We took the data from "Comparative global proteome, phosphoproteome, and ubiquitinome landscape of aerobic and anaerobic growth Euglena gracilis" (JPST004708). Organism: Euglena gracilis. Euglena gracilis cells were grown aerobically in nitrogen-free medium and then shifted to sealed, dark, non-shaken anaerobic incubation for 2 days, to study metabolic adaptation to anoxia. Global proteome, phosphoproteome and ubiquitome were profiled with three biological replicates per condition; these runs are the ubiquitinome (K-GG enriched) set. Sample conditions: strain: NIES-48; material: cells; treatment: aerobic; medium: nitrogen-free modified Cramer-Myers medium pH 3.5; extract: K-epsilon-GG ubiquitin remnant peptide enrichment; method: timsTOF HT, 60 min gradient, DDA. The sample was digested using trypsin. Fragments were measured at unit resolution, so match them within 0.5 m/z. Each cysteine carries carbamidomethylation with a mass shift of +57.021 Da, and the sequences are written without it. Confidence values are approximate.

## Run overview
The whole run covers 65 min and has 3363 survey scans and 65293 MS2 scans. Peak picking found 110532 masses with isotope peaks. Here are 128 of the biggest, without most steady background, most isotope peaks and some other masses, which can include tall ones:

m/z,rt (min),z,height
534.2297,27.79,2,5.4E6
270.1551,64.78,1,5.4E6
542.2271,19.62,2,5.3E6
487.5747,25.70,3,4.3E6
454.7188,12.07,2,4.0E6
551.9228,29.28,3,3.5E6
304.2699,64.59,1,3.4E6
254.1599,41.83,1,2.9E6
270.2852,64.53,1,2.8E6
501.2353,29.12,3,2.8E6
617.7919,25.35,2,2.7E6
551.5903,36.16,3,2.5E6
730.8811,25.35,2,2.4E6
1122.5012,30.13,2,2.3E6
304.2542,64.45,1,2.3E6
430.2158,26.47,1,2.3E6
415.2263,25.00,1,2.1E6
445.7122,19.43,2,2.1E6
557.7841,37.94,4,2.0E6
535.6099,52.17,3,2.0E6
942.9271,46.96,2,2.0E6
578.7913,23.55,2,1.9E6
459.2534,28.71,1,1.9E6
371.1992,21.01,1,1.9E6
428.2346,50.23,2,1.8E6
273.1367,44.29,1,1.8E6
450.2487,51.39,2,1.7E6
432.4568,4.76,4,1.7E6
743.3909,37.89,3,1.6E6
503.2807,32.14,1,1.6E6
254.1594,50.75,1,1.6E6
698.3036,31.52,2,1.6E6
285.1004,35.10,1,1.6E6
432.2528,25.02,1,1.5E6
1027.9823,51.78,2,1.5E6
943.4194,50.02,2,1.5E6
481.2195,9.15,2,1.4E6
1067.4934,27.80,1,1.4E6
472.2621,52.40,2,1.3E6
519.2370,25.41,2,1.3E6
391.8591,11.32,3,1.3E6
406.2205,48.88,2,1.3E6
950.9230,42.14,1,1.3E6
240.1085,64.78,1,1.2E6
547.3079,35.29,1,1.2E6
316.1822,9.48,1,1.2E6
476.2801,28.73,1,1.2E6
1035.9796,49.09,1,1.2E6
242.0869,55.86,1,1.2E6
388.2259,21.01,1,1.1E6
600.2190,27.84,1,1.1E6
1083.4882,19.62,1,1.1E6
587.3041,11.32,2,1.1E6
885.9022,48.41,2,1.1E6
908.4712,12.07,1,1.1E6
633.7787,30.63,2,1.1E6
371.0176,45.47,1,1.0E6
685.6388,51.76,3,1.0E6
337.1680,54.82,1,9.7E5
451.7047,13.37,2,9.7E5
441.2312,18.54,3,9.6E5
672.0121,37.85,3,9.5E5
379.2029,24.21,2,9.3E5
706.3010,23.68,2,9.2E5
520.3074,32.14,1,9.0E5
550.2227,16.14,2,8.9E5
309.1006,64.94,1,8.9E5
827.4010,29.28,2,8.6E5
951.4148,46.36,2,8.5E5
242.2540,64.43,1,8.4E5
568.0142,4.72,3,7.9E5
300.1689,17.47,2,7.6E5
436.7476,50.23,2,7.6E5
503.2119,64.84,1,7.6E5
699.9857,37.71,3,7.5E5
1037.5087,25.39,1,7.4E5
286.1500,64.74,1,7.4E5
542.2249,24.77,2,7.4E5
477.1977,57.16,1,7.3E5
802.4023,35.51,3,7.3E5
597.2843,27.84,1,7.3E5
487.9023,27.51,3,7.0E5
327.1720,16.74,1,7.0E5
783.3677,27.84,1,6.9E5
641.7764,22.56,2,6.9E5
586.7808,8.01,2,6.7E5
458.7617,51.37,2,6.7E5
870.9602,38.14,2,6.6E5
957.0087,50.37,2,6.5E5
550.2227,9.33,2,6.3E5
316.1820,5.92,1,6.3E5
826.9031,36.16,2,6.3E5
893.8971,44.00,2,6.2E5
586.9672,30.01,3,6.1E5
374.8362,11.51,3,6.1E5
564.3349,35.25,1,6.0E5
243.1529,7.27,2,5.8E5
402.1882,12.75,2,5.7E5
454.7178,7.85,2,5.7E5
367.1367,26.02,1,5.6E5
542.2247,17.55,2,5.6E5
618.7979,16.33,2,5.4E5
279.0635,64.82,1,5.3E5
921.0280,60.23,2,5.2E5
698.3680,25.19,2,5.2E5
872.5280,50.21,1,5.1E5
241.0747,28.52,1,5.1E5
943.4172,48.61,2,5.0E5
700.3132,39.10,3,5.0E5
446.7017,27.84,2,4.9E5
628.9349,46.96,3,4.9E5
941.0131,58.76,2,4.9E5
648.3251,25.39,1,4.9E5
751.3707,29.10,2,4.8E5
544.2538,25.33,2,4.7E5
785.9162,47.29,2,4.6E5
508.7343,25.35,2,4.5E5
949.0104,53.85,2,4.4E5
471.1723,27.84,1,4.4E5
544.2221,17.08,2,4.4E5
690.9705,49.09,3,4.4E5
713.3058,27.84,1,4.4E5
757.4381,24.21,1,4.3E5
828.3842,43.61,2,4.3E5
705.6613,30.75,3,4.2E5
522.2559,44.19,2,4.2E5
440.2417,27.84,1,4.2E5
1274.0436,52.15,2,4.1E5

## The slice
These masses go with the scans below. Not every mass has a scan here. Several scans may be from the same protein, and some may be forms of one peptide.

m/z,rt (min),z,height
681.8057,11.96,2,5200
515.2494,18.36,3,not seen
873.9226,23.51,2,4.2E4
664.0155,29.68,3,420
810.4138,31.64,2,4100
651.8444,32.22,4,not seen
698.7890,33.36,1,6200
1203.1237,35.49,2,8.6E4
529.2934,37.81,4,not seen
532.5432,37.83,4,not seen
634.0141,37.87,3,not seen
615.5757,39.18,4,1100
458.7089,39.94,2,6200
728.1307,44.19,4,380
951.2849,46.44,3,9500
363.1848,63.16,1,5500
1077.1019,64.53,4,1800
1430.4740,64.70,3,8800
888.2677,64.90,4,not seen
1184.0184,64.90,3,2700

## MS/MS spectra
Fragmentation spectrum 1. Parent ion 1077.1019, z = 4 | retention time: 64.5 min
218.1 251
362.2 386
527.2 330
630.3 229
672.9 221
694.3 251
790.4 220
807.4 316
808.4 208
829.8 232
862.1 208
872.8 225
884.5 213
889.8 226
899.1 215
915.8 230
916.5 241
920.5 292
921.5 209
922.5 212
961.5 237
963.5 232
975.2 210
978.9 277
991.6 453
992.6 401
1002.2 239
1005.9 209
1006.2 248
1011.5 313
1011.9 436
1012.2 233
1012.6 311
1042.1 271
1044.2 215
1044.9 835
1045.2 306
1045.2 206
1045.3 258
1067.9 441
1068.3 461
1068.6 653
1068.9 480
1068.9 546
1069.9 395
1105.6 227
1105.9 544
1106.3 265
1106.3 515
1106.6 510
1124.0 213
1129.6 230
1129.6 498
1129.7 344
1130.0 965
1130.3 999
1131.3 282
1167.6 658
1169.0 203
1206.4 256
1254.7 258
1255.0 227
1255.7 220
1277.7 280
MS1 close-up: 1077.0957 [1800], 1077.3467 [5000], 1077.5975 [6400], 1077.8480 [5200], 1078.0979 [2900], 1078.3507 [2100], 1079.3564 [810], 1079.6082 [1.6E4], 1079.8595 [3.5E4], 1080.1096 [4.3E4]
What each peak is:
1167.6  b11
1105.9  b31^3
1129.6  b32^3
1068.3  b30^3
991.6  y9
362.2  y3
807.4  y7
1011.5  b28^3
920.5  y8
1277.7  b36^3
694.3  y6
829.8  b23^3
963.5  b18^2
790.4  y7-NH3
921.5  y8 iso1
808.4  y7 iso1
Candidate sequences:
#1 QPEAEGKIRGTLLLSLAFM[+15.9949]EALTIYGLVVALAIIFANPFV - probable, 90%
Protein: ATP synthase subunit c, chloroplastic (atpH, P10603, Euglena gracilis)

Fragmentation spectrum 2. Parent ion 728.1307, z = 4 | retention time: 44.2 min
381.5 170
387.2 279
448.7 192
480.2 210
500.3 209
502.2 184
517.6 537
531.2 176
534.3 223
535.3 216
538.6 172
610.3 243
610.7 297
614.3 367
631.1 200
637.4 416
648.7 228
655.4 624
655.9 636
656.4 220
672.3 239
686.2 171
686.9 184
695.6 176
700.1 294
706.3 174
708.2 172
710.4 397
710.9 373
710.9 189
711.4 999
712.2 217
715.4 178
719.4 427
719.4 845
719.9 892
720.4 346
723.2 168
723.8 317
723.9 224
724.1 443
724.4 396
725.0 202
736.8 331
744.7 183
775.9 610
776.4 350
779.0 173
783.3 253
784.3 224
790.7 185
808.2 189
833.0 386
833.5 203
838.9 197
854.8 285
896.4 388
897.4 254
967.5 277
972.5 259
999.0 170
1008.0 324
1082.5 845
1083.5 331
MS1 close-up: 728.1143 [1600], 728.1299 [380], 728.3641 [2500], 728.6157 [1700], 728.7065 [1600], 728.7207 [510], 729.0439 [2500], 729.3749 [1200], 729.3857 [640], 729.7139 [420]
What each peak is:
1082.5  b10
775.9  y12^2
637.4  y5
896.4  b8
833.0  y13^2
1083.5  b10 iso1
736.8  b13^2
1008.0  y16^2
723.8  p-H2O^4
387.2  y3
967.5  b9
972.5  y15^2
897.4  b8 iso1
783.3  b7
500.3  y4
448.7  b8^2
Candidate sequences:
#1 [-17.0265]-QLEDGRTLADYNIQK[+114.0429]ESTLHLVLR - secure, 99%
Protein: Ubiquitin-ribosomal protein eL40 fusion protein (A0A7L5NVQ0, Euglena gracilis)

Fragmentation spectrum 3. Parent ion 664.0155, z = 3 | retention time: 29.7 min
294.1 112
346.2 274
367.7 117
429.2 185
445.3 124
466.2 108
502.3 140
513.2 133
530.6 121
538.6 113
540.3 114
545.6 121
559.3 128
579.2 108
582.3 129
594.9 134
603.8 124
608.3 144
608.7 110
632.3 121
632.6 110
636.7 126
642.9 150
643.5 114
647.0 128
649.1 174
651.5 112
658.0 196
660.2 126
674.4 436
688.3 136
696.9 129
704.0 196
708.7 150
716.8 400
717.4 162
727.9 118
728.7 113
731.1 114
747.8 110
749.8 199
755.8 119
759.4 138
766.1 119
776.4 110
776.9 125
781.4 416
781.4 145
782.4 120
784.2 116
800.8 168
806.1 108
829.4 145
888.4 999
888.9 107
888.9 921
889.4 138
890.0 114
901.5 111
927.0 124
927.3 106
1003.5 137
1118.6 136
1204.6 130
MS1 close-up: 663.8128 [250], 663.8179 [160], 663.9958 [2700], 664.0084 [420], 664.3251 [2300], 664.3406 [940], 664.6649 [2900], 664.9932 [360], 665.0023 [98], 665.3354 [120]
What each peak is:
888.9  y16^2
674.4  y6
781.4  y14^2
346.2  y3
429.2  b4
717.4  y13^2
502.3  y9^2
1003.5  y9
1204.6  y11
559.3  y5
445.3  y4
540.3  b5-H2O
Candidate sequences:
#1 TITLEVESNDTIDNVKAK - secure, 99%
Protein: Ubiquitin-ribosomal protein eL40 fusion protein (A0A7L5NVQ0, Euglena gracilis)

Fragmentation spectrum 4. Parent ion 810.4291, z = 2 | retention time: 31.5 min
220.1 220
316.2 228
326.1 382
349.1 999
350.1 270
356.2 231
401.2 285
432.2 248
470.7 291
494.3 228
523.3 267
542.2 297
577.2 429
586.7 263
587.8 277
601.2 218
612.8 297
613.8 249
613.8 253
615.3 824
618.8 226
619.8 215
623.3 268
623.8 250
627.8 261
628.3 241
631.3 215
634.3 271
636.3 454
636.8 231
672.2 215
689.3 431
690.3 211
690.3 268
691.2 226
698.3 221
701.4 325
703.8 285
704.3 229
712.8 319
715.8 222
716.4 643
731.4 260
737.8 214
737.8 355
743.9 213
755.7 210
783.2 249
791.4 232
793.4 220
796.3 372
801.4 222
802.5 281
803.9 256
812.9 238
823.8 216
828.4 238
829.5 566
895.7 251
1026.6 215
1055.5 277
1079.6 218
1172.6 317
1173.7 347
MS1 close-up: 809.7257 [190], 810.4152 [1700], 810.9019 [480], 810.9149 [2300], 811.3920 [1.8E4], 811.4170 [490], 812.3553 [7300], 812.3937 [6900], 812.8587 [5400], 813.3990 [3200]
What each peak is:
349.1  y3
615.3  b5
716.4  b6
829.5  b7
636.3  b11^2
577.2  y5
1172.6  b10
350.1  y3 iso1
690.3  y6
791.4  y7
316.2  b3
801.4  p-H2O^2
698.3  b6-H2O
220.1  y2
1026.6  b9-NH3
Candidate sequences:
#1 TLTGK[+114.0429]TITLEVESN - secure, 99%
Protein: Ubiquitin-ribosomal protein eL40 fusion protein (A0A7L5NVQ0, Euglena gracilis)

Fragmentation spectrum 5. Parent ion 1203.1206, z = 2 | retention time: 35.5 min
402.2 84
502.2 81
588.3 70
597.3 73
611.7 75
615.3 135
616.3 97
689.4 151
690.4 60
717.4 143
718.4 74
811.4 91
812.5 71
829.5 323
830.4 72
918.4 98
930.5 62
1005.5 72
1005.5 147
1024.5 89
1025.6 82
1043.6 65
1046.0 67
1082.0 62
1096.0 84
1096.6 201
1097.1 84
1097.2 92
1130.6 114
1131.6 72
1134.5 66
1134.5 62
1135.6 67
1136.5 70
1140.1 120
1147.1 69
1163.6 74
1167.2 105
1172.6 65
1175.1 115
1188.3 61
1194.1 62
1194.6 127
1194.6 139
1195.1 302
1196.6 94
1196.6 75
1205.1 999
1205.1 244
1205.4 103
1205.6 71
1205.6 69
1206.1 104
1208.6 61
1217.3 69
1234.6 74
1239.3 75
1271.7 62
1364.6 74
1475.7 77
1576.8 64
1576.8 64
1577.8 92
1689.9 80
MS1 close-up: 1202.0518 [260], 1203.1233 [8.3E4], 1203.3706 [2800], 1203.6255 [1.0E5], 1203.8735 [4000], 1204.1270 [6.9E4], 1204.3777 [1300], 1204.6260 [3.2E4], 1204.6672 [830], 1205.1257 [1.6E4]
Compared with scan 4, this peptide measures about 785.38 Da heavier. Recurring here: that scan's b5, b7 and b10. Moved by the same mass: that scan's y2 to 1005.5 (y9 here), y3 to 1134.5 (y10 here), y6 to 1475.7 (y13 here), y7 to 1576.8 (y14 here).
What each peak is:
829.5  b7
1195.1  p-NH3^2
1096.6  y19^2
689.4  y6
1005.5  y9
615.3  b5
918.4  y8
811.4  b7-H2O
1689.9  y15
1475.7  y13
597.3  b5-H2O
830.4  b7 iso1
588.3  y5
1134.5  y10
1172.6  b10
1043.6  b9
1576.8  y14
930.5  b8
1194.1  p-H2O^2
1271.7  b11
690.4  y6 iso1
Candidate sequences:
#1 TLTGK[+114.0429]TITLEVESNDTIDNVK - secure, 99%
Protein: Ubiquitin-ribosomal protein eL40 fusion protein (A0A7L5NVQ0, Euglena gracilis)

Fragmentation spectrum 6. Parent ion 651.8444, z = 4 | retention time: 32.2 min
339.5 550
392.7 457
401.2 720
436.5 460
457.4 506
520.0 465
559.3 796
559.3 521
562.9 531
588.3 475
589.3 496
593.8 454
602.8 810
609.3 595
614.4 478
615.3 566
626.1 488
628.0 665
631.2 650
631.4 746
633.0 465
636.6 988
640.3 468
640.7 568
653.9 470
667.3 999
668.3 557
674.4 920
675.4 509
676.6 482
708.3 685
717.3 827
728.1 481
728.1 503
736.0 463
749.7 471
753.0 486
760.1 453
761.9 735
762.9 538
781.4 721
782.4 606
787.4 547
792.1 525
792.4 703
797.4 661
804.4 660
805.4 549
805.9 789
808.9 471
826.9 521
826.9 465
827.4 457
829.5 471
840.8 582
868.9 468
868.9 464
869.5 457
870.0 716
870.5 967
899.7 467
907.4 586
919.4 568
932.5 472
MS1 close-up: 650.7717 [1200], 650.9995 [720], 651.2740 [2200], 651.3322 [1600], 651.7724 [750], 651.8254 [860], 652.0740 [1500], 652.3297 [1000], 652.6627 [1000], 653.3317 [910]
Compared with scan 5, this peptide measures about 199.12 Da heavier. Shared peaks include scan 5's b5 and b7. Moved by the same mass: that scan's y5 to 787.4 (y7 here).
What each peak is:
667.3  y12^2
636.6  b11^2
674.4  y6
602.8  y11^2
559.3  y5
781.4  y14^2
615.3  b5
787.4  y7
675.4  y6 iso1
829.5  b7
Candidate sequences:
#1 TLTGK[+114.0429]TITLEVESNDTIDNVKAK - secure, 99%
Protein: Ubiquitin-ribosomal protein eL40 fusion protein (A0A7L5NVQ0, Euglena gracilis)

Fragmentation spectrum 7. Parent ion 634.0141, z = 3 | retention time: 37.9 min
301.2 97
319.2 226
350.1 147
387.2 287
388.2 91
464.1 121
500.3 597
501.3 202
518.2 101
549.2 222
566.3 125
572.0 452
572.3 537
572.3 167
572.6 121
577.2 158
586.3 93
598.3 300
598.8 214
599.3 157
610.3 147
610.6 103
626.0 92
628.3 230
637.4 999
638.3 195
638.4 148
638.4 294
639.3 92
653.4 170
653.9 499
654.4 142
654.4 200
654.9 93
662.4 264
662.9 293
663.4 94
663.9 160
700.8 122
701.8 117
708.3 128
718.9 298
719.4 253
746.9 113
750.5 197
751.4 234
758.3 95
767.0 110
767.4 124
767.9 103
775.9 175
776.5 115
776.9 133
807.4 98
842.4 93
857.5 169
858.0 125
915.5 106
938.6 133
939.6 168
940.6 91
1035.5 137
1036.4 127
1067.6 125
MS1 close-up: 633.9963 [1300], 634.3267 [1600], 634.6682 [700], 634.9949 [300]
Compared with scan 2, this peptide measures about 1009.47 Da lighter. The peaks in common include scan 2's y3, y4 and y5.
What each peak is:
637.4  y5
500.3  y4
572.3  y14^3
598.3  y10^2
718.9  y12^2
387.2  y3
662.4  y11^2
628.3  p-H2O^3
501.3  y4 iso1
750.5  y6
638.3  y5 iso1
775.9  y13^2
857.5  y14^2
577.2  b5
350.1  b3
938.6  y8
1067.6  y9
700.8  b12^2
464.1  b4
388.2  y3 iso1
Candidate sequences:
#1 ADYNIQKESTLHLVLR - secure, 99%
Protein: Ubiquitin-ribosomal protein eL40 fusion protein (A0A7L5NVQ0, Euglena gracilis)

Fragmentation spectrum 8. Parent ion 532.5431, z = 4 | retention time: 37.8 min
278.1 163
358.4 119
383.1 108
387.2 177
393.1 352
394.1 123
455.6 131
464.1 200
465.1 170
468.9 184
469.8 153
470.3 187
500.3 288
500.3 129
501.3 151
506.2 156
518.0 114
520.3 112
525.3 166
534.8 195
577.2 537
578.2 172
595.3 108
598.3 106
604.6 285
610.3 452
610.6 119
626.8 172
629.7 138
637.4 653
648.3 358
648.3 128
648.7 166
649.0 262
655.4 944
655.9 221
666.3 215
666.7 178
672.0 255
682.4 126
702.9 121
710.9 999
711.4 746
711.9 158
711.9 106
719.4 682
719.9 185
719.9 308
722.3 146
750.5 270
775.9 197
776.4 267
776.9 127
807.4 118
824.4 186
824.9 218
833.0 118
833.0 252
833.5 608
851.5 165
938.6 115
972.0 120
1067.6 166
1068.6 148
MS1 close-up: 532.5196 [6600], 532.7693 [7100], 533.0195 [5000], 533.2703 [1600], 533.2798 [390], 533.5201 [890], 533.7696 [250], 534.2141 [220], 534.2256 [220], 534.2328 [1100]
Against scan 7, the neutral mass is about 227.12 Da heavier. Recurring here: scan 7's y3, y4, y5, y6, y8 and y9. Shifted by that mass, divided by the ion's charge: that scan's b3 to 577.2 (b5 here), y11^2 to 775.9 (y12^2 here), y14^3 to 648.3 (y15^3 here).
What each peak is:
655.4  y10^2
719.4  y11^2
637.4  y5
833.5  y13^2
577.2  b5
610.3  y14^3
648.3  y15^3
500.3  y4
750.5  y6
775.9  y12^2
387.2  y3
578.2  b5 iso1
1067.6  y9
851.5  y7
972.0  y15^2
938.6  y8
595.3  b9^2
Candidate sequences:
#1 LADYNIQK[+114.0429]ESTLHLVLR - secure, 99%
Protein: Ubiquitin-ribosomal protein eL40 fusion protein (A0A7L5NVQ0, Euglena gracilis)

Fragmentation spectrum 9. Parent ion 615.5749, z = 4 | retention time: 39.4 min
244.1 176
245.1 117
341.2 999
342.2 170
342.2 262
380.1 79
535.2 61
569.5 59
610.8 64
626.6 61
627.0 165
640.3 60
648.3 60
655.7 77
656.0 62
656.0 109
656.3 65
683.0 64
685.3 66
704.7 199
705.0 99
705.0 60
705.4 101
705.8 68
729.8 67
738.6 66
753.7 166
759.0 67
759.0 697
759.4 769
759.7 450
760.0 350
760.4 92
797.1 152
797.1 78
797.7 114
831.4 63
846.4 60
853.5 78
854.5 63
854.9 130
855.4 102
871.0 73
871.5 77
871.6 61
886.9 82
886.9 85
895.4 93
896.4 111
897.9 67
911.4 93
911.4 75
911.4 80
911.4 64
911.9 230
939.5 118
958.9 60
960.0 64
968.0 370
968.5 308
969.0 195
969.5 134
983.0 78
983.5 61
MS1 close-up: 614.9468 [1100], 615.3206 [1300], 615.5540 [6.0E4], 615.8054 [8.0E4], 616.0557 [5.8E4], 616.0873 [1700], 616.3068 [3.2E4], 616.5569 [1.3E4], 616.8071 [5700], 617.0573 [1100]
What each peak is: no ion series assigned
Candidate sequences: no peptide assigned

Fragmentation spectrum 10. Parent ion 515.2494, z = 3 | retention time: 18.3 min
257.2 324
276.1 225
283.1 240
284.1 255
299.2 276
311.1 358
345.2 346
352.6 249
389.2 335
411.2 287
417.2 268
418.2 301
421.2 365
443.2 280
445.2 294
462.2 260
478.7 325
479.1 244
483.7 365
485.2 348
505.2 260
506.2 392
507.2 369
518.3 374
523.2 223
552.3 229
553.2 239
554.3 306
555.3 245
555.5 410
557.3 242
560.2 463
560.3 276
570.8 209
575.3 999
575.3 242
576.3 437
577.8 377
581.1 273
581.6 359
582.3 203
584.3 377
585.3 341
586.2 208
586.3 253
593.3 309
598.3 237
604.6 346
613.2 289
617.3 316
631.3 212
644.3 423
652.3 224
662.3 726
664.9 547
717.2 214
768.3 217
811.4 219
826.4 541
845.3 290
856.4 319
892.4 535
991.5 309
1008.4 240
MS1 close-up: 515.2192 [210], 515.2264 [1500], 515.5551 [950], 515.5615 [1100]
What each peak is:
575.3  y5
662.3  y6
892.4  y8
518.3  y4
311.1  b2
485.2  b7^2
389.2  y3
617.3  y10^2
991.5  y9
557.3  y5-H2O
283.1  a2
1008.4  b8-H2O
553.2  b3
276.1  y2
652.3  b4
Candidate sequences:
#1 FYK[+114.0429]VDDSGEITR - secure, 99%
Protein: Ubiquitin-ribosomal protein eL40 fusion protein (A0A7L5NVQ0, Euglena gracilis)

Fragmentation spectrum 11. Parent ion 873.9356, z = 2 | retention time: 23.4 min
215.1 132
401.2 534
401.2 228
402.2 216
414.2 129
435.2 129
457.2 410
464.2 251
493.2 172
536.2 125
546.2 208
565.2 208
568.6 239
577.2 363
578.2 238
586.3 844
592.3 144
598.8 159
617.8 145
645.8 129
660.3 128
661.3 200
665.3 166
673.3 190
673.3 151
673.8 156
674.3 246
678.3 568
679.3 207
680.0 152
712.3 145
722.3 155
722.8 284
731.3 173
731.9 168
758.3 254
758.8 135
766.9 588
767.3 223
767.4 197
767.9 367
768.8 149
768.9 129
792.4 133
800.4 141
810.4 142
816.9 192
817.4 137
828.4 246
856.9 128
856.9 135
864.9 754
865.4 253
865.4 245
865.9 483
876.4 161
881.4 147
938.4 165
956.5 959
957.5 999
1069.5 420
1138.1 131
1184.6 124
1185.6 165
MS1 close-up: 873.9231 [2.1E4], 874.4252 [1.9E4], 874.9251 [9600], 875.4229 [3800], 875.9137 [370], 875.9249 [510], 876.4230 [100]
What each peak is:
956.5  y7
586.3  y5
864.9  p-H2O^2
766.9  y12^2
678.3  b6
401.2  b4
1069.5  y8
457.2  y4
828.4  y6
546.2  b5-H2O
679.3  b6 iso1
661.3  b6-NH3
938.4  y7-H2O
673.8  y10^2
592.3  y9^2
810.4  y6-H2O
215.1  b2
660.3  b6-H2O
536.2  a5
Candidate sequences:
#1 TLADYNIQK[+114.0429]ESTLH - secure, 99%
Protein: Ubiquitin-ribosomal protein eL40 fusion protein (A0A7L5NVQ0, Euglena gracilis)

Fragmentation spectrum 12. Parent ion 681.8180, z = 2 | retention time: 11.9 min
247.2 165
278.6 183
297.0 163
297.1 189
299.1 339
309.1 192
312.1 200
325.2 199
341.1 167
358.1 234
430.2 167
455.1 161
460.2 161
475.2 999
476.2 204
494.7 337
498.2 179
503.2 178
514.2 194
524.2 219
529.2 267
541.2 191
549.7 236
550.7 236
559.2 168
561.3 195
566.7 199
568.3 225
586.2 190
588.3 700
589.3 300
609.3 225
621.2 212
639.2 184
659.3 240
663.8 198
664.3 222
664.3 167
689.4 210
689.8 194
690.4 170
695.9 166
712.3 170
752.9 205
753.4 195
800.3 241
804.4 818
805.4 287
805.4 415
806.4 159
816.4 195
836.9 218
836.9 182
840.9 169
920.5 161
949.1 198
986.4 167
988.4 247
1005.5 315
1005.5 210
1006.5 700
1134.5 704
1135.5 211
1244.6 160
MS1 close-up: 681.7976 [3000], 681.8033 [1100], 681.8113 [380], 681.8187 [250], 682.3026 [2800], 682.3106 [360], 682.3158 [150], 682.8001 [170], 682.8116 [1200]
Against scan 5, the neutral mass is about 1042.61 Da lighter. The peaks in common include scan 5's y5, y6, y9 and y10.
What each peak is:
475.2  y4
804.4  y7
1134.5  y10
588.3  y5
1005.5  y9
589.3  y5 iso1
805.4  y7 iso1
988.4  y9-NH3
358.1  b3
1135.5  y10 iso1
689.4  y6
476.2  y4 iso1
541.2  b5-H2O
503.2  y9^2
559.2  b5
986.4  b9-NH3
Candidate sequences:
#1 EVESNDTIDNVK - secure, 99%
Protein: Ubiquitin-ribosomal protein eL40 fusion protein (A0A7L5NVQ0, Euglena gracilis)

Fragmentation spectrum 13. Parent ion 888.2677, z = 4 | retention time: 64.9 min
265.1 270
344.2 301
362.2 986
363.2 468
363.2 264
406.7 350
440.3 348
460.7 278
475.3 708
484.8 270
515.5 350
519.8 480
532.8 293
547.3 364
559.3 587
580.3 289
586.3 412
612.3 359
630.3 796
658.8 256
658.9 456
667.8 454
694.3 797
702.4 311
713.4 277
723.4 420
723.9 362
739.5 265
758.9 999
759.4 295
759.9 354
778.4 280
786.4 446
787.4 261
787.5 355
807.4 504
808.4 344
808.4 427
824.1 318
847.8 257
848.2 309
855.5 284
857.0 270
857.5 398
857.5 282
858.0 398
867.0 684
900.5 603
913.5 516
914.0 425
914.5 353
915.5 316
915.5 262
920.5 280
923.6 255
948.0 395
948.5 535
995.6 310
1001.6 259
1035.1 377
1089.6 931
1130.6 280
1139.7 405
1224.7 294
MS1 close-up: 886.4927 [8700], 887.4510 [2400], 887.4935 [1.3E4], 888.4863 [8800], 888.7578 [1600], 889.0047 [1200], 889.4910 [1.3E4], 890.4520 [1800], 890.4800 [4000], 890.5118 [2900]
Against scan 1, this peptide measures about 755.34 Da lighter. Recurring here: that scan's y3, y6, y7 and y8.
What each peak is:
758.9  b14^2
362.2  y3
1089.6  b20^2
694.3  y6
807.4  y7
519.8  b10^2
658.9  b12^2
723.4  b13^2
547.3  y5
344.2  y3-H2O
920.5  y8
265.1  y2
484.8  b9^2
857.0  b16-H2O^2
739.5  a7
Candidate sequences:
#1 IRGTLLLSLAFMEALTIYGLVVALAIIFANPFV - probable, 90%
Protein: ATP synthase subunit c, chloroplastic (atpH, P10603, Euglena gracilis)

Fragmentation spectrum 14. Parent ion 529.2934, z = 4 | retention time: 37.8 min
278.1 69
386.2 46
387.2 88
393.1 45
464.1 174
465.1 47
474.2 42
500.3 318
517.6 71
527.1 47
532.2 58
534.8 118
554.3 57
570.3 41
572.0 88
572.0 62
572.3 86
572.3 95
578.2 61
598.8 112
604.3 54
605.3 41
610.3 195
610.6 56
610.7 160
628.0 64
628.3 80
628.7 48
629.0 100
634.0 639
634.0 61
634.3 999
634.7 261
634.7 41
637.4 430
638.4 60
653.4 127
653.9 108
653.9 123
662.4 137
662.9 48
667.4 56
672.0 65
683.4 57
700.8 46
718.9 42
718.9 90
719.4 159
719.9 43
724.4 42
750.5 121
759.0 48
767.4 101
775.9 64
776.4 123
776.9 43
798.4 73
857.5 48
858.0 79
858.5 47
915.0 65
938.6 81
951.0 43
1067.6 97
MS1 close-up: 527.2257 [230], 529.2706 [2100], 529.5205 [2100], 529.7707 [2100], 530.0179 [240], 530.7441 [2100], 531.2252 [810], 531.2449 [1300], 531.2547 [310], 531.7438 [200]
Against scan 7, the neutral mass is about 214.12 Da heavier. Shared peaks include that scan's y4, y5, y6, y8, y9, y11^2, y14^2 and y14^3.
What each peak is:
634.3  y16^3
637.4  y5
500.3  y4
610.7  y15^3
719.4  y12^2
662.4  y11^2
653.4  y11-H2O^2
776.4  y13^2
750.5  y6
534.8  y9^2
598.8  y10^2
767.4  y13-NH3^2 or y13-H2O^2
1067.6  y9
572.3  y14^3
387.2  y3
938.6  y8
915.0  y15^2
638.4  y5 iso1
857.5  y14^2
Candidate sequences:
#1 TLADYNIQKESTLHLVLR - secure, 99%
Protein: Ubiquitin-ribosomal protein eL40 fusion protein (A0A7L5NVQ0, Euglena gracilis)

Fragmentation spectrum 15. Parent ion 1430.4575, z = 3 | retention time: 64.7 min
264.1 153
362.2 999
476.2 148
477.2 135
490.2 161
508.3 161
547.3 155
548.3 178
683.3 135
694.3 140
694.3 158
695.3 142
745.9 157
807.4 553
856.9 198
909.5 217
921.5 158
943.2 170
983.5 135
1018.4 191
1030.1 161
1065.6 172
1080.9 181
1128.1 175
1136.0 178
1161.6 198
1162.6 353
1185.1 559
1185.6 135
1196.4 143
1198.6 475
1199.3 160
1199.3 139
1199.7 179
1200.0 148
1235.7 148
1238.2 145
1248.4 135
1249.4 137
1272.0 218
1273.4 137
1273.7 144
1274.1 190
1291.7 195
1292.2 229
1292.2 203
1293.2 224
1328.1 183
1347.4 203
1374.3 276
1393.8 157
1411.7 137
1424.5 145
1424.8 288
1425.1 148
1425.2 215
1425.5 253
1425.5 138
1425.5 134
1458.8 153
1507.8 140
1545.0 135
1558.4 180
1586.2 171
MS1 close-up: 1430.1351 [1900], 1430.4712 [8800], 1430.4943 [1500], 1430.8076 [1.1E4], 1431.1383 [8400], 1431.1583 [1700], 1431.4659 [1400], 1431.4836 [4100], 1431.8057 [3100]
Compared with scan 1, the neutral mass is about 16.03 Da lighter. Shared peaks include that scan's y3, y6 and y7.
What each peak is:
362.2  y3
1185.1  b22^2
807.4  y7
1424.8  p-H2O^3
1292.2  b24^2
694.3  y6
1393.8  b13
547.3  y5
1458.8  b27^2
476.2  y4
1235.7  b23^2
Candidate sequences:
#1 QPEAEGKIRGTLLLSLAFMEALTIYGLVVALAIIFANPFV - probable, 90%
Protein: ATP synthase subunit c, chloroplastic (atpH, P10603, Euglena gracilis)

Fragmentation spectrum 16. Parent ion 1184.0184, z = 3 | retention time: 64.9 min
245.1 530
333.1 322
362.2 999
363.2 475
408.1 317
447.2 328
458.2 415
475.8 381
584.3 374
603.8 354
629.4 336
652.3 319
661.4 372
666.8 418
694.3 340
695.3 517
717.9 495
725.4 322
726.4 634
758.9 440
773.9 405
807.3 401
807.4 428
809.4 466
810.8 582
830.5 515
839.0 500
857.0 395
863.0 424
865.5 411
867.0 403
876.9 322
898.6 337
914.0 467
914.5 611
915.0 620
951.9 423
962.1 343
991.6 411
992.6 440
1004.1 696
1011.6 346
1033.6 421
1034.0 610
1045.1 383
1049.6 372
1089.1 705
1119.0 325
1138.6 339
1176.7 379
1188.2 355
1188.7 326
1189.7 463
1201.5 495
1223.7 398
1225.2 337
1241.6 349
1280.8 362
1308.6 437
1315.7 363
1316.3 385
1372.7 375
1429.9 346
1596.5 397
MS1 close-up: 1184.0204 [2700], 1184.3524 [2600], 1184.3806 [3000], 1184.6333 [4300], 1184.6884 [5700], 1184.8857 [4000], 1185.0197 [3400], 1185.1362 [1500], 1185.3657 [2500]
The same neutral mass as scan 13, in a different charge state and at about the same time. The peaks in common include that scan's b14^2, b20^2, y3, y6 and y7.
What each peak is:
362.2  y3
1089.1  b20^2
1004.1  b18^2
758.9  b14^2
807.4  y7
458.2  y4-H2O
991.6  y9
1223.7  b23^2
1316.3  b25^2
1372.7  b26^2
1188.2  b22^2
694.3  y6
1138.6  b21^2
Candidate sequences:
#1 IRGTLLLSLAFMEALTIYGLVVALAIIFANPFV - probable, 90%
Protein: ATP synthase subunit c, chloroplastic (atpH, P10603, Euglena gracilis)

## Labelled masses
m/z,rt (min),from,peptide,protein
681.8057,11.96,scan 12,EVESNDTIDNVK,Ubiquitin-ribosomal protein eL40 fusion protein (A0A7L5NVQ0)
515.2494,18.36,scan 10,FYK[+114.0429]VDDSGEITR,Ubiquitin-ribosomal protein eL40 fusion protein (A0A7L5NVQ0)
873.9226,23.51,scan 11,TLADYNIQK[+114.0429]ESTLH,Ubiquitin-ribosomal protein eL40 fusion protein (A0A7L5NVQ0)
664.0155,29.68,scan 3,TITLEVESNDTIDNVKAK,Ubiquitin-ribosomal protein eL40 fusion protein (A0A7L5NVQ0)
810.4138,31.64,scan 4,TLTGK[+114.0429]TITLEVESN,Ubiquitin-ribosomal protein eL40 fusion protein (A0A7L5NVQ0)
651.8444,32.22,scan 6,TLTGK[+114.0429]TITLEVESNDTIDNVKAK,Ubiquitin-ribosomal protein eL40 fusion protein (A0A7L5NVQ0)
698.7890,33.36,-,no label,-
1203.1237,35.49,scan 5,TLTGK[+114.0429]TITLEVESNDTIDNVK,Ubiquitin-ribosomal protein eL40 fusion protein (A0A7L5NVQ0)
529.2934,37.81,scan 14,TLADYNIQKESTLHLVLR,Ubiquitin-ribosomal protein eL40 fusion protein (A0A7L5NVQ0)
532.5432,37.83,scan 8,LADYNIQK[+114.0429]ESTLHLVLR,Ubiquitin-ribosomal protein eL40 fusion protein (A0A7L5NVQ0)
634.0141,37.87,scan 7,ADYNIQKESTLHLVLR,Ubiquitin-ribosomal protein eL40 fusion protein (A0A7L5NVQ0)
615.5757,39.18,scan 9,no label,-
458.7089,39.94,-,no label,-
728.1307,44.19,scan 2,[-17.0265]-QLEDGRTLADYNIQK[+114.0429]ESTLHLVLR,Ubiquitin-ribosomal protein eL40 fusion protein (A0A7L5NVQ0)
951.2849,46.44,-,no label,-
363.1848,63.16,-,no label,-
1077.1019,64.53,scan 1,QPEAEGKIRGTLLLSLAFM[+15.9949]EALTIYGLVVALAIIFANPFV,atpH
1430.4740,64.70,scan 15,QPEAEGKIRGTLLLSLAFMEALTIYGLVVALAIIFANPFV,atpH
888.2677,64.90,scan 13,IRGTLLLSLAFMEALTIYGLVVALAIIFANPFV,atpH
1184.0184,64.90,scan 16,IRGTLLLSLAFMEALTIYGLVVALAIIFANPFV,atpH

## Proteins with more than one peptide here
- Scans 1, 13, 15 and 16: 2 peptides of ATP synthase subunit c, chloroplastic (atpH, P10603, Euglena gracilis). These scans cover residues 42-81 of its 81 residues.
- Scans 2, 3, 4, 5, 6, 7, 8, 10, 11, 12 and 14: 11 peptides of Ubiquitin-ribosomal protein eL40 fusion protein (A0A7L5NVQ0, Euglena gracilis). These scans cover residues 7-29, 49-72 and 106-117 of its 157 residues.